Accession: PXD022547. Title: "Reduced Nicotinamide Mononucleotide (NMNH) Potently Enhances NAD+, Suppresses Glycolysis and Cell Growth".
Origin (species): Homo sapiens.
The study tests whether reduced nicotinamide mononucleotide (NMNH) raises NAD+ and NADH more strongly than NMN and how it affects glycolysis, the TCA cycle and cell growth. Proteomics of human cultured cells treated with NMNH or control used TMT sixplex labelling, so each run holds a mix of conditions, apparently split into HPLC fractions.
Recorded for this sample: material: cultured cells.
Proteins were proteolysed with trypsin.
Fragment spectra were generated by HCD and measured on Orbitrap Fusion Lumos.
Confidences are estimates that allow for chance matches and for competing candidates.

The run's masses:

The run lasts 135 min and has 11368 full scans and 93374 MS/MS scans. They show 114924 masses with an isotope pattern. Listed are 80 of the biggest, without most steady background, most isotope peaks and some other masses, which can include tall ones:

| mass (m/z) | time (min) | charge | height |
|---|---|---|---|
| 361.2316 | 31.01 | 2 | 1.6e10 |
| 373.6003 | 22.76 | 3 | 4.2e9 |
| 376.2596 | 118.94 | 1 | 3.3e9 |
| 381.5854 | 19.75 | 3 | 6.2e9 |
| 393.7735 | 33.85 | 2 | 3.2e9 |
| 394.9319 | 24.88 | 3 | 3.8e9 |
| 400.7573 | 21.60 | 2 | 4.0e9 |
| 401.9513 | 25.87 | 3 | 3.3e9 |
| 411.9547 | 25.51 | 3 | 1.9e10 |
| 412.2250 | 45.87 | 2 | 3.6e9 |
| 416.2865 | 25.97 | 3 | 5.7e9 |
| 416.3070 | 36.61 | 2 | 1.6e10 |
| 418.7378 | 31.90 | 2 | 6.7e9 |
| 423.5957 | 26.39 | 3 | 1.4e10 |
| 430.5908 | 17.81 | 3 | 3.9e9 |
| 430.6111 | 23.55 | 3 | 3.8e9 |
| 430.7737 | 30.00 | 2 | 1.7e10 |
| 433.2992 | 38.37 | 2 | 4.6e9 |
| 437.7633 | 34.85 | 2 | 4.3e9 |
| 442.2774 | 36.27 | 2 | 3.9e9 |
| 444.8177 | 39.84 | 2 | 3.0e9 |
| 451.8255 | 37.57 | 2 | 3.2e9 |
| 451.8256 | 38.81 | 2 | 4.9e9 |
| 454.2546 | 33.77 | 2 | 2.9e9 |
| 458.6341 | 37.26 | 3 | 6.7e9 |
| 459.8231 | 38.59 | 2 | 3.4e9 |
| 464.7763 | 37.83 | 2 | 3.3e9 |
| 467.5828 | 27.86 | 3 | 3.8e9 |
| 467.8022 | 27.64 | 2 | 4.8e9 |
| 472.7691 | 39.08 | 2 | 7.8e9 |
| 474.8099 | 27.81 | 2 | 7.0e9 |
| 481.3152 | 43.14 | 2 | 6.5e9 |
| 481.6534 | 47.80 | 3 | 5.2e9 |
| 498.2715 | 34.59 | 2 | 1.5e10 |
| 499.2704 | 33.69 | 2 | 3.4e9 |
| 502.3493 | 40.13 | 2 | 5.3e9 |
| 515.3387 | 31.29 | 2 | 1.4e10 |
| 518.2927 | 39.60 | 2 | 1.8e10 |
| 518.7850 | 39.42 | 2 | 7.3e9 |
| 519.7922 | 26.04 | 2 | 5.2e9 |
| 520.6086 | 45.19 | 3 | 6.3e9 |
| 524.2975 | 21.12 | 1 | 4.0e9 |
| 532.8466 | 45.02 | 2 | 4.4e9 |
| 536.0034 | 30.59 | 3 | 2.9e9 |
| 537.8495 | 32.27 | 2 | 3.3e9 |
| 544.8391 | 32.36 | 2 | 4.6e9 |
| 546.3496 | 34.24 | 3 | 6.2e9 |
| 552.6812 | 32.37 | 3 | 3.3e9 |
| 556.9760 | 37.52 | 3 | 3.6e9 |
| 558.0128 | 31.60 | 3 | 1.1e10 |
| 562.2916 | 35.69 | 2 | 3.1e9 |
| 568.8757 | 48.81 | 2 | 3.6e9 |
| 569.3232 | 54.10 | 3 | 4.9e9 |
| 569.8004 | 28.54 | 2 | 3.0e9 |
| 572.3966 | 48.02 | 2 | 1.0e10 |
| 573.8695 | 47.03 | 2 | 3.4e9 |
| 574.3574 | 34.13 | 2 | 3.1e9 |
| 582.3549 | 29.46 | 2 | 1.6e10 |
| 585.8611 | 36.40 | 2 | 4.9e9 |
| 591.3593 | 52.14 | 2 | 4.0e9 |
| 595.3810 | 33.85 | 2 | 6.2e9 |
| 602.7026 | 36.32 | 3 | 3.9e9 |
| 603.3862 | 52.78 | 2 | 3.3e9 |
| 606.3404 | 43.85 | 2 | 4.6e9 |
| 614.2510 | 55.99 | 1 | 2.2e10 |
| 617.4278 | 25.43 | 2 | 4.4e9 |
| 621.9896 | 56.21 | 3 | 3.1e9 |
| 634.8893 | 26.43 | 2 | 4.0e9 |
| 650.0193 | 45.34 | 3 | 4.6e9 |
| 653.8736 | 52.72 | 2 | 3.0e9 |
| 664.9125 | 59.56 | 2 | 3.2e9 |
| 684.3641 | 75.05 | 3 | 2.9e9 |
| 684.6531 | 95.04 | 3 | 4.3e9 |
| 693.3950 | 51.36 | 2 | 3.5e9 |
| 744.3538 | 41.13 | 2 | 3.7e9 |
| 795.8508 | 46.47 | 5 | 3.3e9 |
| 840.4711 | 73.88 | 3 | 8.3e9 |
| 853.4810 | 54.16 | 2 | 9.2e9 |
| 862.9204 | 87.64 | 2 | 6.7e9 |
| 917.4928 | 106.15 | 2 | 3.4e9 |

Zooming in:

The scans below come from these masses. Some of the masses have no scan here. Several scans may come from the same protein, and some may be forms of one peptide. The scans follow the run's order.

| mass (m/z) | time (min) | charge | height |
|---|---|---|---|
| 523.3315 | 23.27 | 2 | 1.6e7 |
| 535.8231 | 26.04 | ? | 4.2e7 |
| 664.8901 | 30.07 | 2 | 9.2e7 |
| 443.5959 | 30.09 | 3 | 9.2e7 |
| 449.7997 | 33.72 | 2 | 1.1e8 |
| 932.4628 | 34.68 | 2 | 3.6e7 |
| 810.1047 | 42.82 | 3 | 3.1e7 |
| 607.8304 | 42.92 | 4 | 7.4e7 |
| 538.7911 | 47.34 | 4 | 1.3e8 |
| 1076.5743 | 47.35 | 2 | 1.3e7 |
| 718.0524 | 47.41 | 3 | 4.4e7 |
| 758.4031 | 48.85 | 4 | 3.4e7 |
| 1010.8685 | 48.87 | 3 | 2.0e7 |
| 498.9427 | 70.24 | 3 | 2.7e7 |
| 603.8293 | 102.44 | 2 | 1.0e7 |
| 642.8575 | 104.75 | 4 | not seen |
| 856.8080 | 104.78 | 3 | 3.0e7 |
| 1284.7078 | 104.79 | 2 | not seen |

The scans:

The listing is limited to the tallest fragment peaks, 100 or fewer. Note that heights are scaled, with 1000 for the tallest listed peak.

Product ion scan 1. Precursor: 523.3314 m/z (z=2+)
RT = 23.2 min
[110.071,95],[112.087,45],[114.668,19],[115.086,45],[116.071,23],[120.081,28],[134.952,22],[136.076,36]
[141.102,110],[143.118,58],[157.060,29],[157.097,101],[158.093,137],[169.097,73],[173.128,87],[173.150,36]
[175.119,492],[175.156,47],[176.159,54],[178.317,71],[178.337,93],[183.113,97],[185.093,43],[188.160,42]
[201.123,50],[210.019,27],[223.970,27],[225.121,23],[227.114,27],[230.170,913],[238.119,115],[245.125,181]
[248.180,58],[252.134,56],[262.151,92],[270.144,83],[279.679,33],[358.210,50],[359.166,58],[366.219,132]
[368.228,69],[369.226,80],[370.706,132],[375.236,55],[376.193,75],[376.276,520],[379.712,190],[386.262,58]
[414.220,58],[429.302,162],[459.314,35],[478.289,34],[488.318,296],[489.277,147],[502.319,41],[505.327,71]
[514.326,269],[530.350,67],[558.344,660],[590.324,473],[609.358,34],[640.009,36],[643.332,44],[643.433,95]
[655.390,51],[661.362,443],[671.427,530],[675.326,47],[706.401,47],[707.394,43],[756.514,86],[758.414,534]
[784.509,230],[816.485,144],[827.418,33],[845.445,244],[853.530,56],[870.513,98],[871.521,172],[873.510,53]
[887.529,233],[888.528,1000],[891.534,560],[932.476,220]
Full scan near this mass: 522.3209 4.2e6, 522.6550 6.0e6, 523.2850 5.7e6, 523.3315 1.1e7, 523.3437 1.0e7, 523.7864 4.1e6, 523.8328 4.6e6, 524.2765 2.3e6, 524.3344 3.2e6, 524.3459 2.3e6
Peaks accounted for:
m/z 175.119: y1
m/z 262.151: y2
m/z 375.236: y3
m/z 488.318: y4
m/z 429.302: b2
m/z 558.344: b3
m/z 671.427: b4
m/z 784.509: b5
m/z 158.093: y1-NH3
m/z 245.125: y2-NH3
m/z 358.210: y3-NH3
m/z 853.530: b6-H2O
m/z 530.350: a3
m/z 643.433: a4
m/z 756.514: a5
m/z 514.326: p-H2O++
m/z 112.087: imm. R-NH3
m/z 230.170: whole tag
Sequence: K(tmt)AELLSR, low; or (tmt)-KAELLSR, very low
Protein: Anaphase-promoting complex subunit 7 (ANAPC7, Q9UJX3), if the peptide is right

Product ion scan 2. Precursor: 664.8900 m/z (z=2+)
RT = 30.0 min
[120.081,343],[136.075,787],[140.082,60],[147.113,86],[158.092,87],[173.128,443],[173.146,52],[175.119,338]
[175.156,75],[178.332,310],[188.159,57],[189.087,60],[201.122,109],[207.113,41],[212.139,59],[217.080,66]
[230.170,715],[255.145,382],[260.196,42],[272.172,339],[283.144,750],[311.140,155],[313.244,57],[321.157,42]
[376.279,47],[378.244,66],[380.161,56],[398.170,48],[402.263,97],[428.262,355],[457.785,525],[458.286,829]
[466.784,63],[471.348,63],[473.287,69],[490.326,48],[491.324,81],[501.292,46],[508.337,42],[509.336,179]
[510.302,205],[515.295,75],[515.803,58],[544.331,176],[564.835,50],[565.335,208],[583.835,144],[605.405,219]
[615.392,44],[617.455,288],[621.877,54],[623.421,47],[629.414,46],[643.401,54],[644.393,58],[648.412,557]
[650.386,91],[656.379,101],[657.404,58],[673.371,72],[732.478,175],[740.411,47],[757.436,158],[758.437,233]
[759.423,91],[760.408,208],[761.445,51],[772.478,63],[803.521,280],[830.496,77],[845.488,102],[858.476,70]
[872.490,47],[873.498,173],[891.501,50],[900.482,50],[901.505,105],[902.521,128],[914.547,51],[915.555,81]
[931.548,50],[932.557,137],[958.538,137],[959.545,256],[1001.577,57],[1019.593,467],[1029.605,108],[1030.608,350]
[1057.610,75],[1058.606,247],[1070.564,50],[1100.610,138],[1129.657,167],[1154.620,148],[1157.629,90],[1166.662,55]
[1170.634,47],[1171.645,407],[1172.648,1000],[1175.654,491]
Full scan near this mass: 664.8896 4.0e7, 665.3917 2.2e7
Peaks accounted for:
m/z 175.119: y1
m/z 272.172: y2
m/z 428.262: y4
m/z 914.547: y6
m/z 457.785: y6++
m/z 1029.605: y7
m/z 515.295: y7++
m/z 564.835: y8++
m/z 201.122: b2
m/z 772.478: b5
m/z 901.505: b6
m/z 958.538: b7
m/z 1057.610: b8
m/z 158.092: y1-NH3
m/z 255.145: y2-NH3
m/z 173.128: a2
m/z 656.379: p-NH3++
m/z 230.170: whole tag
Sequence: SIVDK(tmt)EGVPR, very high
Protein: Eukaryotic translation initiation factor 3 subunit C-like protein (EIF3CL, B5ME19) (or a close relative)

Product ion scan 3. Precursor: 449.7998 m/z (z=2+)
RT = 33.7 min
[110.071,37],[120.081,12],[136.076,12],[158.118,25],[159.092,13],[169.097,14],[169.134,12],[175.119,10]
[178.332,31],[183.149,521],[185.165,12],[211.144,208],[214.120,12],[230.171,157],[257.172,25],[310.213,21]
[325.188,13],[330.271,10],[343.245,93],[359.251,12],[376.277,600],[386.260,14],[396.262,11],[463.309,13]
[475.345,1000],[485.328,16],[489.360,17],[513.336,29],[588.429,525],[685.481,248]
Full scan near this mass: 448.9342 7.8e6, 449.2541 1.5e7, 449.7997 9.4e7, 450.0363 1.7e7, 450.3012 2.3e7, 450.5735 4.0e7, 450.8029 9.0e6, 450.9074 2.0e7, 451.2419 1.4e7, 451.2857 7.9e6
Peaks accounted for:
m/z 376.277: y1
m/z 475.345: y2
m/z 588.429: y3
m/z 685.481: y4
m/z 343.245: y4++
m/z 214.120: b3
m/z 359.251: y1-NH3
m/z 183.149: internal PL-CO
m/z 211.144: internal PL
m/z 310.213: internal VPL
m/z 230.171: whole tag
Sequence: GGVPLVK(tmt), high
Protein: Eukaryotic translation initiation factor 3 subunit C-like protein (EIF3CL, B5ME19) (or a close relative)

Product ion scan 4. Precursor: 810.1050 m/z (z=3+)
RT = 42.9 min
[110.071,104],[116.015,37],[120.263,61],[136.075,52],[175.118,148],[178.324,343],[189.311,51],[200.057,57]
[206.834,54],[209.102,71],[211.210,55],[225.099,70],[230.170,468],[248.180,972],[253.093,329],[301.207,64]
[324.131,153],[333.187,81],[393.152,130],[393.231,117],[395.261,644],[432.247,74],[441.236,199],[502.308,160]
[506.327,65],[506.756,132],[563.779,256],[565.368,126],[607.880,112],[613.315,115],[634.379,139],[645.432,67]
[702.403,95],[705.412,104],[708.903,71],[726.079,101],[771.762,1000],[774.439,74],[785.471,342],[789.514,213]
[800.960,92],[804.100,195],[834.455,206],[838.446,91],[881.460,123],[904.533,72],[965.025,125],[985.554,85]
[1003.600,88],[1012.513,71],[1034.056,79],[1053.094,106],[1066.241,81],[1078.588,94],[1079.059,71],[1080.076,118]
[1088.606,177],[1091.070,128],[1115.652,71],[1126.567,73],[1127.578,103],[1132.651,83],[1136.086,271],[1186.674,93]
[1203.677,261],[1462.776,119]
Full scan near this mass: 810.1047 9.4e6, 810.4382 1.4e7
Peaks accounted for:
m/z 175.118: y1
m/z 333.187: y3
m/z 789.514: y5
m/z 395.261: y5++
m/z 904.533: y6
m/z 1003.600: y7
m/z 502.308: y7++
m/z 1132.651: y8
m/z 1203.677: y9
m/z 708.903: y11++
m/z 774.439: y12++
m/z 838.446: y13++
m/z 881.460: b6
m/z 441.236: b6++
m/z 1012.513: b7
m/z 506.756: b7++
m/z 1126.567: b8
m/z 563.779: b8++
m/z 613.315: b9++
m/z 1127.578: b17++
m/z 1186.674: y9-NH3
m/z 965.025: y16-H2O++
m/z 1034.056: y17-NH3++
m/z 804.100: p-H2O+++
m/z 110.071: imm. H
m/z 230.170: whole tag
Sequence: (tmt)-DHASIQMNVAEVDK(tmt)VTGR, very high
Protein: Small ribosomal subunit protein eS21 (RPS21, P63220)
Probably mixed in: (tmt)-YIQAEPPTNK(tmt)/2 at m/z 809.96, with b3 634.379, b4 705.412, y5 785.471, b5 834.455, y7 985.554

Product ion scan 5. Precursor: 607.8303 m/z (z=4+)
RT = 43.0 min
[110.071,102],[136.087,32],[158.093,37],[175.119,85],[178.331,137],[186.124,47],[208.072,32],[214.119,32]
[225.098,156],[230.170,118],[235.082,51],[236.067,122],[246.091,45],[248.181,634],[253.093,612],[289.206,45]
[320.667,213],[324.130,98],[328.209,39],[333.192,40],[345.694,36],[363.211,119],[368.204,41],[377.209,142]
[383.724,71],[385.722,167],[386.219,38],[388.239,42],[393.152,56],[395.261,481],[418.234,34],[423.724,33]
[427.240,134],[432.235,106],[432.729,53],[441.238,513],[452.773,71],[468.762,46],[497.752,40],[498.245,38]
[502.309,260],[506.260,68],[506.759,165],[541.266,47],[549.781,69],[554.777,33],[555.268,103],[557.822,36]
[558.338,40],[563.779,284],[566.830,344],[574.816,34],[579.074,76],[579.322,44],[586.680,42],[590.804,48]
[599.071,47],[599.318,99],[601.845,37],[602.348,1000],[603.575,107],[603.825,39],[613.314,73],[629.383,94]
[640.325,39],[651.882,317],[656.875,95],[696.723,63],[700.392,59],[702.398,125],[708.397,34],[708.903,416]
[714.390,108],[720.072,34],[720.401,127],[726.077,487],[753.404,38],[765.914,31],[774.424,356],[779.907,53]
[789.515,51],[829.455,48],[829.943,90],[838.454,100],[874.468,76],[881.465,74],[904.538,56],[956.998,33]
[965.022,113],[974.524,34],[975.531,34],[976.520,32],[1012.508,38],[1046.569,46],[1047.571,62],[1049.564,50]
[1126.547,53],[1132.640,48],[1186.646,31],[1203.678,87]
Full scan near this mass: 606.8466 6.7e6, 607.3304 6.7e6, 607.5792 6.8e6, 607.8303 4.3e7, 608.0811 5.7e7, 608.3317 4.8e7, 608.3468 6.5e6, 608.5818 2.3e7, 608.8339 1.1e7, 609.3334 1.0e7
Same neutral mass as scan 4, at another charge and at about the same time. The peaks in common include scan 4's y3, y5, y5++, y6, y7++, y11++, y12++ and y13++.
Peaks accounted for:
m/z 175.119: y1
m/z 333.192: y3
m/z 789.515: y5
m/z 395.261: y5++
m/z 904.538: y6
m/z 452.773: y6++
m/z 502.309: y7++
m/z 566.830: y8++
m/z 602.348: y9++
m/z 651.882: y10++
m/z 708.903: y11++
m/z 774.424: y12++
m/z 838.454: y13++
m/z 640.325: b4
m/z 320.667: b4++
m/z 753.404: b5
m/z 377.209: b5++
m/z 881.465: b6
m/z 441.238: b6++
m/z 1012.508: b7
m/z 506.759: b7++
m/z 1126.547: b8
m/z 563.779: b8++
m/z 613.314: b9++
m/z 158.093: y1-NH3
m/z 557.822: y8-H2O++
m/z 700.392: y11-NH3++
m/z 765.914: y12-NH3++
m/z 829.455: y13-H2O++
m/z 829.943: y13-NH3++
m/z 965.022: y16-H2O++
m/z 368.204: b5-H2O++
m/z 432.235: b6-H2O++
m/z 432.729: b6-NH3++
m/z 497.752: b7-H2O++
m/z 498.245: b7-NH3++
m/z 554.777: b8-H2O++
m/z 555.268: b8-NH3++
m/z 603.575: p-NH3++++
m/z 186.124: internal NV-CO
m/z 214.119: internal NV
m/z 246.091: internal MN
m/z 110.071: imm. H
m/z 230.170: whole tag
m/z 603.825: p-NH3++++ isotope
Sequence: (tmt)-DHASIQMNVAEVDK(tmt)VTGR, very high
Protein: Small ribosomal subunit protein eS21 (RPS21, P63220)

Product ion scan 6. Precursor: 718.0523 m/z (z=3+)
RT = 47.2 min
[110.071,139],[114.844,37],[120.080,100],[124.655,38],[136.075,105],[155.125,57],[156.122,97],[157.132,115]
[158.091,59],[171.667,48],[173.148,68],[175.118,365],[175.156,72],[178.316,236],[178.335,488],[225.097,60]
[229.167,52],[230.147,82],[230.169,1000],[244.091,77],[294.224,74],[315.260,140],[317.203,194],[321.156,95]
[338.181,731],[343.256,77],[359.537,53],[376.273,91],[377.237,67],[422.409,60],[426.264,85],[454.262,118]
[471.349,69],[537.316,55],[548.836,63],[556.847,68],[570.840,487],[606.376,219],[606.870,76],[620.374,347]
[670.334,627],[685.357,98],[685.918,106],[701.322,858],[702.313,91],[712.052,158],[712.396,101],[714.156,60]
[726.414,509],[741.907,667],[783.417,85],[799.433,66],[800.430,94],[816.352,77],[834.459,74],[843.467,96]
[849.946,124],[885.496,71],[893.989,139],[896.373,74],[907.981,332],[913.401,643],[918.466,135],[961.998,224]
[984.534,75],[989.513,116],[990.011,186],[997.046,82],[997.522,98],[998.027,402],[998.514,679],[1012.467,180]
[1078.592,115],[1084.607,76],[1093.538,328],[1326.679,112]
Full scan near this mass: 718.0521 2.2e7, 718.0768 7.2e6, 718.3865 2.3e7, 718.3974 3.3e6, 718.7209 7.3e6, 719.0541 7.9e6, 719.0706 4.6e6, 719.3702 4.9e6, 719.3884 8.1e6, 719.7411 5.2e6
Peaks accounted for:
m/z 175.118: y1
m/z 338.181: y2
m/z 701.322: y5
m/z 816.352: y6
m/z 913.401: y7
m/z 1012.467: y8
m/z 741.907: y10++
m/z 849.946: y12++
m/z 918.466: y13++
m/z 317.203: b1
m/z 454.262: b2
m/z 670.334: b4
m/z 783.417: b5
m/z 570.840: b6++
m/z 620.374: b7++
m/z 726.414: b9++
m/z 843.467: b11++
m/z 907.981: b12++
m/z 989.513: b13++
m/z 158.091: y1-NH3
m/z 321.156: y2-NH3
m/z 896.373: y7-NH3
m/z 834.459: b11-H2O++
m/z 426.264: a2
m/z 712.052: p-H2O+++
m/z 471.349: internal IK(tmt)
m/z 110.071: imm. H
m/z 120.080: imm. F
m/z 136.075: imm. Y
m/z 230.169: whole tag
m/z 990.011: b13++ isotope
Sequence: (tmt)-SHTDIK(tmt)VPDFSEYR, very high
Protein: Cytochrome b-c1 complex subunit Rieske, mitochondrial (UQCRFS1, P47985) (or a close relative)

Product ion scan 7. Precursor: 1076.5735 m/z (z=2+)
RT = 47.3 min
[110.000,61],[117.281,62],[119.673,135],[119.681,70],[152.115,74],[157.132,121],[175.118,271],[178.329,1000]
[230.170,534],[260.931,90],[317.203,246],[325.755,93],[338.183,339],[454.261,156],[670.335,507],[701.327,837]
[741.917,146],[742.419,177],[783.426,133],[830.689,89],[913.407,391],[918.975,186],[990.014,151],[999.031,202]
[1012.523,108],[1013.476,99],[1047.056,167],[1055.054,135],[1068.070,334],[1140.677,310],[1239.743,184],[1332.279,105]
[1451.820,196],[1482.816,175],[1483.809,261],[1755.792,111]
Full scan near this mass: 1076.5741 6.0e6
The same neutral mass as scan 6, at another charge and at about the same time. Shared peaks include scan 6's b2, b4, b5, y1, y2, y5, y7 and y10++.
Peaks accounted for:
m/z 175.118: y1
m/z 338.183: y2
m/z 701.327: y5
m/z 913.407: y7
m/z 1482.816: y10
m/z 741.917: y10++
m/z 317.203: b1
m/z 454.261: b2
m/z 670.335: b4
m/z 783.426: b5
m/z 1140.677: b6
m/z 1239.743: b7
m/z 1451.820: b9
m/z 1068.070: p-NH3++
m/z 230.170: whole tag
m/z 742.419: y10++ isotope
m/z 1483.809: y10 isotope
Sequence: (tmt)-SHTDIK(tmt)VPDFSEYR, very high
Protein: Cytochrome b-c1 complex subunit Rieske, mitochondrial (UQCRFS1, P47985) (or a close relative)

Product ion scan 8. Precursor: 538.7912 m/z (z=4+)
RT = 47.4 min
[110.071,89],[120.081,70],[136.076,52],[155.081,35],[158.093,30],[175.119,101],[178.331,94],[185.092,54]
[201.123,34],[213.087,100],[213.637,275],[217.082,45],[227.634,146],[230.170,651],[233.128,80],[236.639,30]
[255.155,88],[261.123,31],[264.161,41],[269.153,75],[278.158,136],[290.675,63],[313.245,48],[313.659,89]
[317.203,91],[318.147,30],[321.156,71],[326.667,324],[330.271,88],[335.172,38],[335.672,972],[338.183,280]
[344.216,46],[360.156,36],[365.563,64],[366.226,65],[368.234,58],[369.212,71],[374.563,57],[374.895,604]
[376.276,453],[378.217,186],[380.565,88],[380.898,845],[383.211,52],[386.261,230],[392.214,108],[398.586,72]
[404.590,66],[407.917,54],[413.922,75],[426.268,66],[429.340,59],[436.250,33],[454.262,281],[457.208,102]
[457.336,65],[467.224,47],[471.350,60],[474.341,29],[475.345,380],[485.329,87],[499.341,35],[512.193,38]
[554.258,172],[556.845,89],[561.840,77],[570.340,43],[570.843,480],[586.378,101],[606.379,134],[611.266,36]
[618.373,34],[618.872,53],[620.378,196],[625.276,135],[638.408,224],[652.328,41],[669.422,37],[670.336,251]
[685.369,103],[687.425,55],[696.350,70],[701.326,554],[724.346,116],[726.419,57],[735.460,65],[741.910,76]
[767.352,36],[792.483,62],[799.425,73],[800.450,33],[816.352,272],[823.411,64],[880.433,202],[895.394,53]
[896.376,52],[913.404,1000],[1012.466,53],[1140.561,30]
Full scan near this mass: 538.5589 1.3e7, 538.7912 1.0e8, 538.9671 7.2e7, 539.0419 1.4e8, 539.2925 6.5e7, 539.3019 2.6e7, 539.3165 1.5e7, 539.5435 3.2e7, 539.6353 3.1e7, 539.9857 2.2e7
The same neutral mass as scan 6, in a different charge state and at about the same time. Recurring here: that scan's b9++, y1, y2, y5, y6, y7, y8 and y10++.
Peaks accounted for:
m/z 175.119: y1
m/z 338.183: y2
m/z 467.224: y3
m/z 554.258: y4
m/z 701.326: y5
m/z 816.352: y6
m/z 913.404: y7
m/z 457.208: y7++
m/z 1012.466: y8
m/z 685.369: y9++
m/z 741.910: y10++
m/z 799.425: y11++
m/z 317.203: b1
m/z 454.262: b2
m/z 227.634: b2++
m/z 278.158: b3++
m/z 670.336: b4
m/z 335.672: b4++
m/z 392.214: b5++
m/z 570.843: b6++
m/z 380.898: b6+++
m/z 620.378: b7++
m/z 413.922: b7+++
m/z 726.419: b9++
m/z 158.093: y1-NH3
m/z 321.156: y2-NH3
m/z 895.394: y7-H2O
m/z 896.376: y7-NH3
m/z 436.250: b2-H2O
m/z 269.153: b3-H2O++
m/z 652.328: b4-H2O
m/z 326.667: b4-H2O++
m/z 383.211: b5-H2O++
m/z 561.840: b6-H2O++
m/z 426.268: a2
m/z 185.092: internal PD-CO
m/z 213.087: internal PD
m/z 217.082: internal TD
m/z 360.156: internal PDF
m/z 429.340: internal K(tmt)V-CO
m/z 457.336: internal K(tmt)V
m/z 471.350: internal IK(tmt)
m/z 586.378: internal DIK(tmt)
m/z 687.425: internal TDIK(tmt)
m/z 110.071: imm. H
m/z 120.081: imm. F
m/z 136.076: imm. Y
m/z 230.170: whole tag
Sequence: (tmt)-SHTDIK(tmt)VPDFSEYR, very high
Protein: Cytochrome b-c1 complex subunit Rieske, mitochondrial (UQCRFS1, P47985) (or a close relative)

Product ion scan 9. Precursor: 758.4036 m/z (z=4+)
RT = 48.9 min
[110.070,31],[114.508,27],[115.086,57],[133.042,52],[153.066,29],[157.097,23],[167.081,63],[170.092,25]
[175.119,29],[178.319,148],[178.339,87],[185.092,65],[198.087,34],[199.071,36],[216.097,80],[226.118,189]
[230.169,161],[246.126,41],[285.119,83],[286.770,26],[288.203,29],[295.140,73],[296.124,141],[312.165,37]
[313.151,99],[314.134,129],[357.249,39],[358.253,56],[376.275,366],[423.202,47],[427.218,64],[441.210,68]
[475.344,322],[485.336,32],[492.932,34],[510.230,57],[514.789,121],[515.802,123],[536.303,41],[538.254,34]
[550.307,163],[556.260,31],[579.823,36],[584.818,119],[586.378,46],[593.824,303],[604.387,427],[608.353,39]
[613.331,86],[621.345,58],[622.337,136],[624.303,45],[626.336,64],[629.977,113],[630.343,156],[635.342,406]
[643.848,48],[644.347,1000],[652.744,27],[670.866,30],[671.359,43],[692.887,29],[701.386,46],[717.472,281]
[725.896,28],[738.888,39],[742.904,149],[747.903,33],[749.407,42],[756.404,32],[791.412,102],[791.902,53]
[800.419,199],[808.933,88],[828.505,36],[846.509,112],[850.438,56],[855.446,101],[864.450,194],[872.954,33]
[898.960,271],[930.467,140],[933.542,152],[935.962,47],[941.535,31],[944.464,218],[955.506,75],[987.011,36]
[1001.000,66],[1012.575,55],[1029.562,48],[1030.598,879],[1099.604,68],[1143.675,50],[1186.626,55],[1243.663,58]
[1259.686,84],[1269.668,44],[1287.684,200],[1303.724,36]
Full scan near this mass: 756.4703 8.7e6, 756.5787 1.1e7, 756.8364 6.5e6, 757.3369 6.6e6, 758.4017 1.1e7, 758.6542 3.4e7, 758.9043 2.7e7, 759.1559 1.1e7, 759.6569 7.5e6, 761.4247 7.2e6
Peaks accounted for:
m/z 376.275: y1
m/z 475.344: y2
m/z 604.387: y3
m/z 717.472: y4
m/z 846.509: y5
m/z 933.542: y6
m/z 1030.598: y7
m/z 515.802: y7++
m/z 1143.675: y8
m/z 1303.724: y9
m/z 485.336: b2
m/z 941.535: b7
m/z 514.789: b8++
m/z 1099.604: b9
m/z 550.307: b9++
m/z 1186.626: b10
m/z 593.824: b10++
m/z 1287.684: b11
m/z 644.347: b11++
m/z 800.419: b14++
m/z 864.450: b15++
m/z 944.464: b16++
m/z 1001.000: b17++
m/z 586.378: y3-H2O
m/z 828.505: y5-H2O
m/z 1012.575: y7-H2O
m/z 643.848: y9-NH3++
m/z 584.818: b10-H2O++
m/z 1269.668: b11-H2O
m/z 635.342: b11-H2O++
m/z 747.903: b13-H2O++
m/z 791.412: b14-H2O++
m/z 791.902: b14-NH3++
m/z 855.446: b15-H2O++
m/z 1259.686: a11
m/z 157.097: internal PS-CO
m/z 167.081: internal PS-H2O
m/z 185.092: internal PS
m/z 198.087: internal QS-H2O
m/z 216.097: internal QS
m/z 226.118: internal PQ
m/z 295.140: internal PQS-H2O
m/z 296.124: internal PSE-H2O
m/z 313.151: internal PQS
m/z 314.134: internal PSE
m/z 427.218: internal LPSE
m/z 441.210: internal PQSQ
m/z 556.260: internal PSEIE
m/z 133.042: imm. C(cam)
m/z 230.169: whole tag
Sequence: (tmt)-VRPSTGNSASTPQSQC(cam)LPSEIEVK(tmt), very high
Protein: Anaphase-promoting complex subunit 7 (ANAPC7, Q9UJX3)

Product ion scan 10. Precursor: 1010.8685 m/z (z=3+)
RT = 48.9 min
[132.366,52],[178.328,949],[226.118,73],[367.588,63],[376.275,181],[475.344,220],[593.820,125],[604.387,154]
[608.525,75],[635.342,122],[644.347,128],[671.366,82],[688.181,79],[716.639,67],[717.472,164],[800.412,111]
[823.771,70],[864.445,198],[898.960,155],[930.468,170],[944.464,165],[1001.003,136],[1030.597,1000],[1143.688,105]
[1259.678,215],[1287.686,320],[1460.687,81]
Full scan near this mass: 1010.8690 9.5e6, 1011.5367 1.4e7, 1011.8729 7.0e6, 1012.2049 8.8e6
The same neutral mass as scan 9, in a different charge state and at about the same time. Shared peaks include that scan's b16++, b17++, y1, y2, y3, y4, y7 and y8.
Peaks accounted for:
m/z 376.275: y1
m/z 475.344: y2
m/z 604.387: y3
m/z 717.472: y4
m/z 1030.597: y7
m/z 1143.688: y8
m/z 593.820: b10++
m/z 1287.686: b11
m/z 644.347: b11++
m/z 800.412: b14++
m/z 864.445: b15++
m/z 944.464: b16++
m/z 1001.003: b17++
m/z 635.342: b11-H2O++
m/z 226.118: internal PQ
Sequence: (tmt)-VRPSTGNSASTPQSQC(cam)LPSEIEVK(tmt), high
Protein: Anaphase-promoting complex subunit 7 (ANAPC7, Q9UJX3)

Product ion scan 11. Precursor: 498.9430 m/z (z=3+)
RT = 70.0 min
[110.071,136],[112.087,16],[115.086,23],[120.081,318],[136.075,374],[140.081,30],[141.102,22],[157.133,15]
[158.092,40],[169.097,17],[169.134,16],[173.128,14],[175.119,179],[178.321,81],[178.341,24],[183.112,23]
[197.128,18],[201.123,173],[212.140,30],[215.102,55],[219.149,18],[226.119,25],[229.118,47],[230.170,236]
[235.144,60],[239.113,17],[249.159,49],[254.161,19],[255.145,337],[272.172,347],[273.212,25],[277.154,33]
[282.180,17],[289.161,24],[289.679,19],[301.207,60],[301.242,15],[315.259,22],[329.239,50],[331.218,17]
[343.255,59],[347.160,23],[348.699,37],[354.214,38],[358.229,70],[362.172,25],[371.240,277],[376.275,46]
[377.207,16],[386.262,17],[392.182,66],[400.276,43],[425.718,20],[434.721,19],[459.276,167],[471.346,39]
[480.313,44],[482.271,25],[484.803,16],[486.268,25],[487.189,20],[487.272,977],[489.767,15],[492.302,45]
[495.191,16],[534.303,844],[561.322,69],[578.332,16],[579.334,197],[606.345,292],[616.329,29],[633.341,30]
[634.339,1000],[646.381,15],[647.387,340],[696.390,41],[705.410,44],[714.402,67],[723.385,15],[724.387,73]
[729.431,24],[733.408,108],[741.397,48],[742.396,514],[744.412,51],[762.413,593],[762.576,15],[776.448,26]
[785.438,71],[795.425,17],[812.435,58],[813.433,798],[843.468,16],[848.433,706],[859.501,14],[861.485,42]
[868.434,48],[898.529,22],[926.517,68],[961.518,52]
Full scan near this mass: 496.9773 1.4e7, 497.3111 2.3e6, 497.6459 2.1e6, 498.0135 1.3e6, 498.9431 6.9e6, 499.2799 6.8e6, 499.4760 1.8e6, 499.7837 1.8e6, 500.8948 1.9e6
Peaks accounted for:
m/z 175.119: y1
m/z 272.172: y2
m/z 371.240: y3
m/z 534.303: y4
m/z 647.387: y5
m/z 762.413: y6
m/z 861.485: y7
m/z 301.207: b1
m/z 358.229: b2
m/z 487.272: b3
m/z 634.339: b4
m/z 733.408: b5
m/z 848.433: b6
m/z 961.518: b7
m/z 158.092: y1-NH3
m/z 254.161: y2-H2O
m/z 255.145: y2-NH3
m/z 354.214: y3-NH3
m/z 843.468: y7-H2O
m/z 616.329: b4-H2O
m/z 273.212: a1
m/z 459.276: a3
m/z 606.345: a4
m/z 705.410: a5
m/z 169.134: internal VP-CO
m/z 197.128: internal VP
m/z 201.123: internal DL-CO
m/z 215.102: internal VD
m/z 229.118: internal DL
m/z 249.159: internal LY-CO
m/z 277.154: internal LY
m/z 362.172: internal FVD
m/z 392.182: internal DLY
m/z 112.087: imm. R-NH3
m/z 120.081: imm. F
m/z 136.075: imm. Y
m/z 230.170: whole tag
Sequence: (tmt)-AGEFVDLYVPR, very high
Protein: Small ribosomal subunit protein eS21 (RPS21, P63220)

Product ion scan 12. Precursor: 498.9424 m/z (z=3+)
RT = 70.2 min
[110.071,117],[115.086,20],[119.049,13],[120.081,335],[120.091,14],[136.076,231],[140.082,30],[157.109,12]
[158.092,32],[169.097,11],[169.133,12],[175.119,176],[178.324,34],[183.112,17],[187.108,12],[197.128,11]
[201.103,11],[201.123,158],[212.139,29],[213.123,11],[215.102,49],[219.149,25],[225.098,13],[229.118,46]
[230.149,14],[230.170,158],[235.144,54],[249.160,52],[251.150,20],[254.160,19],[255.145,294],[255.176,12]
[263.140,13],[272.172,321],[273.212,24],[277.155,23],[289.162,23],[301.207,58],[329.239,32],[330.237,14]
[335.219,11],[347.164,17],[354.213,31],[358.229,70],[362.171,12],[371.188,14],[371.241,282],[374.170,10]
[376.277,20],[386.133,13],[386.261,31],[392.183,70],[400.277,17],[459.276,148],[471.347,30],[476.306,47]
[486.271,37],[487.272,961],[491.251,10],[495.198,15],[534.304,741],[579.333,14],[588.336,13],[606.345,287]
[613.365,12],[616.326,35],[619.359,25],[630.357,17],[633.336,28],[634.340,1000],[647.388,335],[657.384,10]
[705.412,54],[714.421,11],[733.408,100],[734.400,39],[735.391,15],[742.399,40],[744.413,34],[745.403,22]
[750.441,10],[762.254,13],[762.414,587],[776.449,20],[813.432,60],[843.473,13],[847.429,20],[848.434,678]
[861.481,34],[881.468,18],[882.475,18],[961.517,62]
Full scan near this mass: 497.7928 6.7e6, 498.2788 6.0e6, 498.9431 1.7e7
The same precursor as scan 11 and at about the same time. The peaks in common include that scan's b7, y1, y2, y3, y4, y5, y6 and y7.
Peaks accounted for:
m/z 175.119: y1
m/z 272.172: y2
m/z 371.241: y3
m/z 534.304: y4
m/z 647.388: y5
m/z 762.414: y6
m/z 861.481: y7
m/z 301.207: b1
m/z 358.229: b2
m/z 487.272: b3
m/z 634.340: b4
m/z 733.408: b5
m/z 848.434: b6
m/z 961.517: b7
m/z 157.109: y1-H2O
m/z 158.092: y1-NH3
m/z 254.160: y2-H2O
m/z 255.145: y2-NH3
m/z 354.213: y3-NH3
m/z 630.357: y5-NH3
m/z 843.473: y7-H2O
m/z 616.326: b4-H2O
m/z 273.212: a1
m/z 330.237: a2
m/z 459.276: a3
m/z 606.345: a4
m/z 705.412: a5
m/z 169.133: internal VP-CO
m/z 187.108: internal VD-CO
m/z 197.128: internal VP
m/z 201.123: internal DL-CO
m/z 215.102: internal VD
m/z 229.118: internal DL
m/z 235.144: internal YV-CO
m/z 249.160: internal LY-CO
m/z 263.140: internal YV
m/z 277.155: internal LY
m/z 362.171: internal FVD
m/z 392.183: internal DLY
m/z 491.251: internal VDLY
m/z 120.081: imm. F
m/z 136.076: imm. Y
m/z 230.170: whole tag
Sequence: (tmt)-AGEFVDLYVPR, very high
Protein: Small ribosomal subunit protein eS21 (RPS21, P63220)

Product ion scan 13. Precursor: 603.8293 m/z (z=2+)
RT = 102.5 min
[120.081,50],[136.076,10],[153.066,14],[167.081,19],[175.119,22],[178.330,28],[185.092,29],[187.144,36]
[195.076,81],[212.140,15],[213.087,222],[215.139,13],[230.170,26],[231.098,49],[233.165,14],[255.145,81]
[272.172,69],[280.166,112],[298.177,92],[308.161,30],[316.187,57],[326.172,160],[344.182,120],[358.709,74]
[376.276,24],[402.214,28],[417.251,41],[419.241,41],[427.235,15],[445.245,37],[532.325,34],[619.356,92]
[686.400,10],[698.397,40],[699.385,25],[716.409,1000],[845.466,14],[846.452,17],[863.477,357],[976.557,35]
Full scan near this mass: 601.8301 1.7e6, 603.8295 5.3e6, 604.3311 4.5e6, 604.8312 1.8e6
Peaks accounted for:
m/z 175.119: y1
m/z 272.172: y2
m/z 419.241: y3
m/z 532.325: y4
m/z 619.356: y5
m/z 716.409: y6
m/z 358.709: y6++
m/z 863.477: y7
m/z 976.557: y8
m/z 231.098: b2
m/z 344.182: b3
m/z 255.145: y2-NH3
m/z 402.214: y3-NH3
m/z 698.397: y6-H2O
m/z 699.385: y6-NH3
m/z 845.466: y7-H2O
m/z 846.452: y7-NH3
m/z 213.087: b2-H2O
m/z 326.172: b3-H2O
m/z 316.187: a3
m/z 167.081: internal PS-H2O
m/z 185.092: internal PS
m/z 187.144: internal TL-CO
m/z 215.139: internal TL
m/z 280.166: internal PSL-H2O
m/z 298.177: internal PSL
m/z 445.245: internal LFPS
m/z 120.081: imm. F
Sequence: (ac)-STLFPSLFPR, very high
Protein: Anaphase-promoting complex subunit 15 (ANAPC15, P60006)

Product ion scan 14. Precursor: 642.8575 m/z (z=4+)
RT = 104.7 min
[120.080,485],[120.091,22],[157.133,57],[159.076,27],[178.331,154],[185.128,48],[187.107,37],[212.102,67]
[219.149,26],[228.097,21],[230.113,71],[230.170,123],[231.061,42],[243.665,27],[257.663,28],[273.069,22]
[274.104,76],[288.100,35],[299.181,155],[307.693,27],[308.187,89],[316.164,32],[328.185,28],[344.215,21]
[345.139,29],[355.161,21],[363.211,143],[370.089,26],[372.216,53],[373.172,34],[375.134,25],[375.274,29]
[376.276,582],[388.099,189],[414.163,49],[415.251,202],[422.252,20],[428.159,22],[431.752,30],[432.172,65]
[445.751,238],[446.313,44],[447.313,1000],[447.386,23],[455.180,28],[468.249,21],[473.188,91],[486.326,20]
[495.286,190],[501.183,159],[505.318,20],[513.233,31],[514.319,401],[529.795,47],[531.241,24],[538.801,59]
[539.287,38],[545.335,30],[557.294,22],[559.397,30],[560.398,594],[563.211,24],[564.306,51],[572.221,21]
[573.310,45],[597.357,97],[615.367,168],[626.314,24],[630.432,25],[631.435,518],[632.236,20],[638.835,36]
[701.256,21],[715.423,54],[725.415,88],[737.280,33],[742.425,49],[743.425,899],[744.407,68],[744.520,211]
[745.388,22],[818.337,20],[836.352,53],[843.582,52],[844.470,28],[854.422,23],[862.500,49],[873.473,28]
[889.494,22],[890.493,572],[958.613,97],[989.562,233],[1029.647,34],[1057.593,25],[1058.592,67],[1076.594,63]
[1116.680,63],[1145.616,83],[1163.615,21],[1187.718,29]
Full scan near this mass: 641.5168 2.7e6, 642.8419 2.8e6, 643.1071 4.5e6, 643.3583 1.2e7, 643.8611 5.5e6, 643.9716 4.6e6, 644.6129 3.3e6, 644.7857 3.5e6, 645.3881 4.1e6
Peaks accounted for:
m/z 376.276: y1
m/z 447.313: y2
m/z 560.398: y3
m/z 631.435: y4
m/z 744.520: y5
m/z 843.582: y6
m/z 958.613: y7
m/z 1029.647: y8
m/z 1116.680: y9
m/z 1187.718: y10
m/z 344.215: b1
m/z 415.251: b2
m/z 514.319: b3
m/z 615.367: b4
m/z 743.425: b5
m/z 890.493: b6
m/z 989.562: b7
m/z 1076.594: b8
m/z 597.357: b4-H2O
m/z 725.415: b5-H2O
m/z 873.473: b6-NH3
m/z 1058.592: b8-H2O
m/z 1145.616: b9-H2O
m/z 486.326: a3
m/z 862.500: a6
m/z 157.133: internal LA-CO
m/z 159.076: internal SA
m/z 185.128: internal LA
m/z 187.107: internal VS
m/z 212.102: internal TQ-H2O
m/z 230.113: internal TQ
m/z 274.104: internal SAD
m/z 328.185: internal DVL
m/z 345.139: internal ASAD
m/z 373.172: internal SADV
m/z 120.080: imm. F
m/z 230.170: whole tag
Sequence: (tmt)-NAVTQFVSSMSASADVLALAK(tmt), very high
Protein: Cytochrome b-c1 complex subunit Rieske, mitochondrial (UQCRFS1, P47985) (or a close relative)

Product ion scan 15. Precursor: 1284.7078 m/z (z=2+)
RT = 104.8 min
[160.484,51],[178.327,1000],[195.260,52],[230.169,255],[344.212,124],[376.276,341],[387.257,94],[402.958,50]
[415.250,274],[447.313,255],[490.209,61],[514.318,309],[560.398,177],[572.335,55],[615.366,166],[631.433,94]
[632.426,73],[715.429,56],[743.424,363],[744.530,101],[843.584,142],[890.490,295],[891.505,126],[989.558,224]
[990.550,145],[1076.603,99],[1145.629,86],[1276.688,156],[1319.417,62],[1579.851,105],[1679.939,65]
Same neutral mass as scan 14, at another charge and at about the same time. Recurring here: that scan's b6, b7, b8, y1, y2, y3, y4 and y6.
Peaks accounted for:
m/z 376.276: y1
m/z 447.313: y2
m/z 560.398: y3
m/z 631.433: y4
m/z 843.584: y6
m/z 1579.851: y14
m/z 344.212: b1
m/z 415.250: b2
m/z 514.318: b3
m/z 615.366: b4
m/z 743.424: b5
m/z 890.490: b6
m/z 989.558: b7
m/z 1076.603: b8
m/z 1145.629: b9-H2O
m/z 387.257: a2
m/z 715.429: a5
m/z 230.169: whole tag
Sequence: (tmt)-NAVTQFVSSMSASADVLALAK(tmt), very high
Protein: Cytochrome b-c1 complex subunit Rieske, mitochondrial (UQCRFS1, P47985) (or a close relative)

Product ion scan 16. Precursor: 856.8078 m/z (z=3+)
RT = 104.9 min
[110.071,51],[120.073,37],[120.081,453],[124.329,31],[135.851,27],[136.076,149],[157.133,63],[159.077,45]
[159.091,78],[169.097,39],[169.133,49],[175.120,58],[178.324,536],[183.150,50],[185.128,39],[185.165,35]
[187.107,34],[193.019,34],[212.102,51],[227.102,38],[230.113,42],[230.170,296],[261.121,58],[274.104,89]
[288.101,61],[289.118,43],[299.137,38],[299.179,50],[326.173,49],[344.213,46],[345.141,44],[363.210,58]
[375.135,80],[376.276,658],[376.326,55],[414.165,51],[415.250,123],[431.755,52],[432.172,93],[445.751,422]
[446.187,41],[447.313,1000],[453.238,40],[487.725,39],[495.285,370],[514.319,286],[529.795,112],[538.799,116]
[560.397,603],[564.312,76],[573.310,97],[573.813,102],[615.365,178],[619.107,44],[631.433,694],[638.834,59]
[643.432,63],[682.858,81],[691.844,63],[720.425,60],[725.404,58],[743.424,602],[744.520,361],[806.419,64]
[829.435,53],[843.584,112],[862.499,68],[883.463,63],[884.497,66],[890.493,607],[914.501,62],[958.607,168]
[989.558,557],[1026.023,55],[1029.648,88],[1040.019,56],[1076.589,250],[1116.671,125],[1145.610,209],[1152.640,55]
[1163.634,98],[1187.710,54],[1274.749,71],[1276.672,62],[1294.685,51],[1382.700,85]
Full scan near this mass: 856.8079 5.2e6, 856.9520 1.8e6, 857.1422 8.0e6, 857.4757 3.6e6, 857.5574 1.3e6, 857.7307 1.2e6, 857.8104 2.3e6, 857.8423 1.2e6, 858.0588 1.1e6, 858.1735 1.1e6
The same neutral mass as scan 15, in a different charge state and at about the same time. Recurring here: that scan's b6, b7, b8, y1, y2, y3, y4 and y6.
Peaks accounted for:
m/z 376.276: y1
m/z 447.313: y2
m/z 560.397: y3
m/z 631.433: y4
m/z 744.520: y5
m/z 843.584: y6
m/z 958.607: y7
m/z 1029.648: y8
m/z 1116.671: y9
m/z 1187.710: y10
m/z 1274.749: y11
m/z 344.213: b1
m/z 415.250: b2
m/z 514.319: b3
m/z 615.365: b4
m/z 743.424: b5
m/z 890.493: b6
m/z 989.558: b7
m/z 1076.589: b8
m/z 1163.634: b9
m/z 1145.610: b9-H2O
m/z 862.499: a6
m/z 157.133: internal LA-CO
m/z 159.077: internal SA
m/z 169.097: internal VS-H2O
m/z 185.128: internal LA
m/z 187.107: internal VS
m/z 212.102: internal TQ-H2O
m/z 230.113: internal TQ
m/z 274.104: internal SAD
m/z 345.141: internal ASAD
m/z 120.081: imm. F
m/z 230.170: whole tag
Sequence: (tmt)-NAVTQFVSSMSASADVLALAK(tmt), very high
Protein: Cytochrome b-c1 complex subunit Rieske, mitochondrial (UQCRFS1, P47985) (or a close relative)

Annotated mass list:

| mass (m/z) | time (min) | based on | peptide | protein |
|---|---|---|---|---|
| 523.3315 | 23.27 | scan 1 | K(tmt)AELLSR (only a guess) | ANAPC7, if the peptide is right |
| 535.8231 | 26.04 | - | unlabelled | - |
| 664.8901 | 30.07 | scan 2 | SIVDK(tmt)EGVPR | EIF3CL (or a close relative) |
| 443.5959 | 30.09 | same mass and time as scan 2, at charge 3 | SIVDK(tmt)EGVPR | EIF3CL (or a close relative) |
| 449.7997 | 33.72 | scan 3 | GGVPLVK(tmt) | EIF3CL (or a close relative) |
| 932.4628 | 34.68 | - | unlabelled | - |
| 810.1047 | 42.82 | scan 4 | (tmt)-DHASIQMNVAEVDK(tmt)VTGR | RPS21 |
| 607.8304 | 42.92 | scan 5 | (tmt)-DHASIQMNVAEVDK(tmt)VTGR | RPS21 |
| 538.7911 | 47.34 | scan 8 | (tmt)-SHTDIK(tmt)VPDFSEYR | UQCRFS1 (or a close relative) |
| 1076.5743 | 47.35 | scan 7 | (tmt)-SHTDIK(tmt)VPDFSEYR | UQCRFS1 (or a close relative) |
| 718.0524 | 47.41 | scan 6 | (tmt)-SHTDIK(tmt)VPDFSEYR | UQCRFS1 (or a close relative) |
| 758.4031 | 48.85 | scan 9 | (tmt)-VRPSTGNSASTPQSQC(cam)LPSEIEVK(tmt) | ANAPC7 |
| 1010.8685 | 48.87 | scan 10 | (tmt)-VRPSTGNSASTPQSQC(cam)LPSEIEVK(tmt) | ANAPC7 |
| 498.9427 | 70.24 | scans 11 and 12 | (tmt)-AGEFVDLYVPR | RPS21 |
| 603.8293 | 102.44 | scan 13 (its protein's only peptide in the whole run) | (ac)-STLFPSLFPR | ANAPC15 (rests on one peptide) |
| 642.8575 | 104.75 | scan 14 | (tmt)-NAVTQFVSSMSASADVLALAK(tmt) | UQCRFS1 (or a close relative) |
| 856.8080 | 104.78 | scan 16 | (tmt)-NAVTQFVSSMSASADVLALAK(tmt) | UQCRFS1 (or a close relative) |
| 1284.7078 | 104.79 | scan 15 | (tmt)-NAVTQFVSSMSASADVLALAK(tmt) | UQCRFS1 (or a close relative) |

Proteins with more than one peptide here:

- Scans 2 and 3: 2 peptides of Eukaryotic translation initiation factor 3 subunit C-like protein (EIF3CL, B5ME19). These scans cover residues 95-104 and 307-313 of its 914 residues. Each could also come from a close relative.
- Scans 4, 5, 11 and 12: 2 peptides of Small ribosomal subunit protein eS21 (RPS21, P63220). These scans cover residues 5-15 and 28-45 of its 83 residues.
- Scans 6, 7, 8, 14, 15 and 16: 2 peptides of Cytochrome b-c1 complex subunit Rieske, mitochondrial (UQCRFS1, P47985). These scans cover residues 79-92 and 131-151 of its 274 residues. Each could also come from a close relative.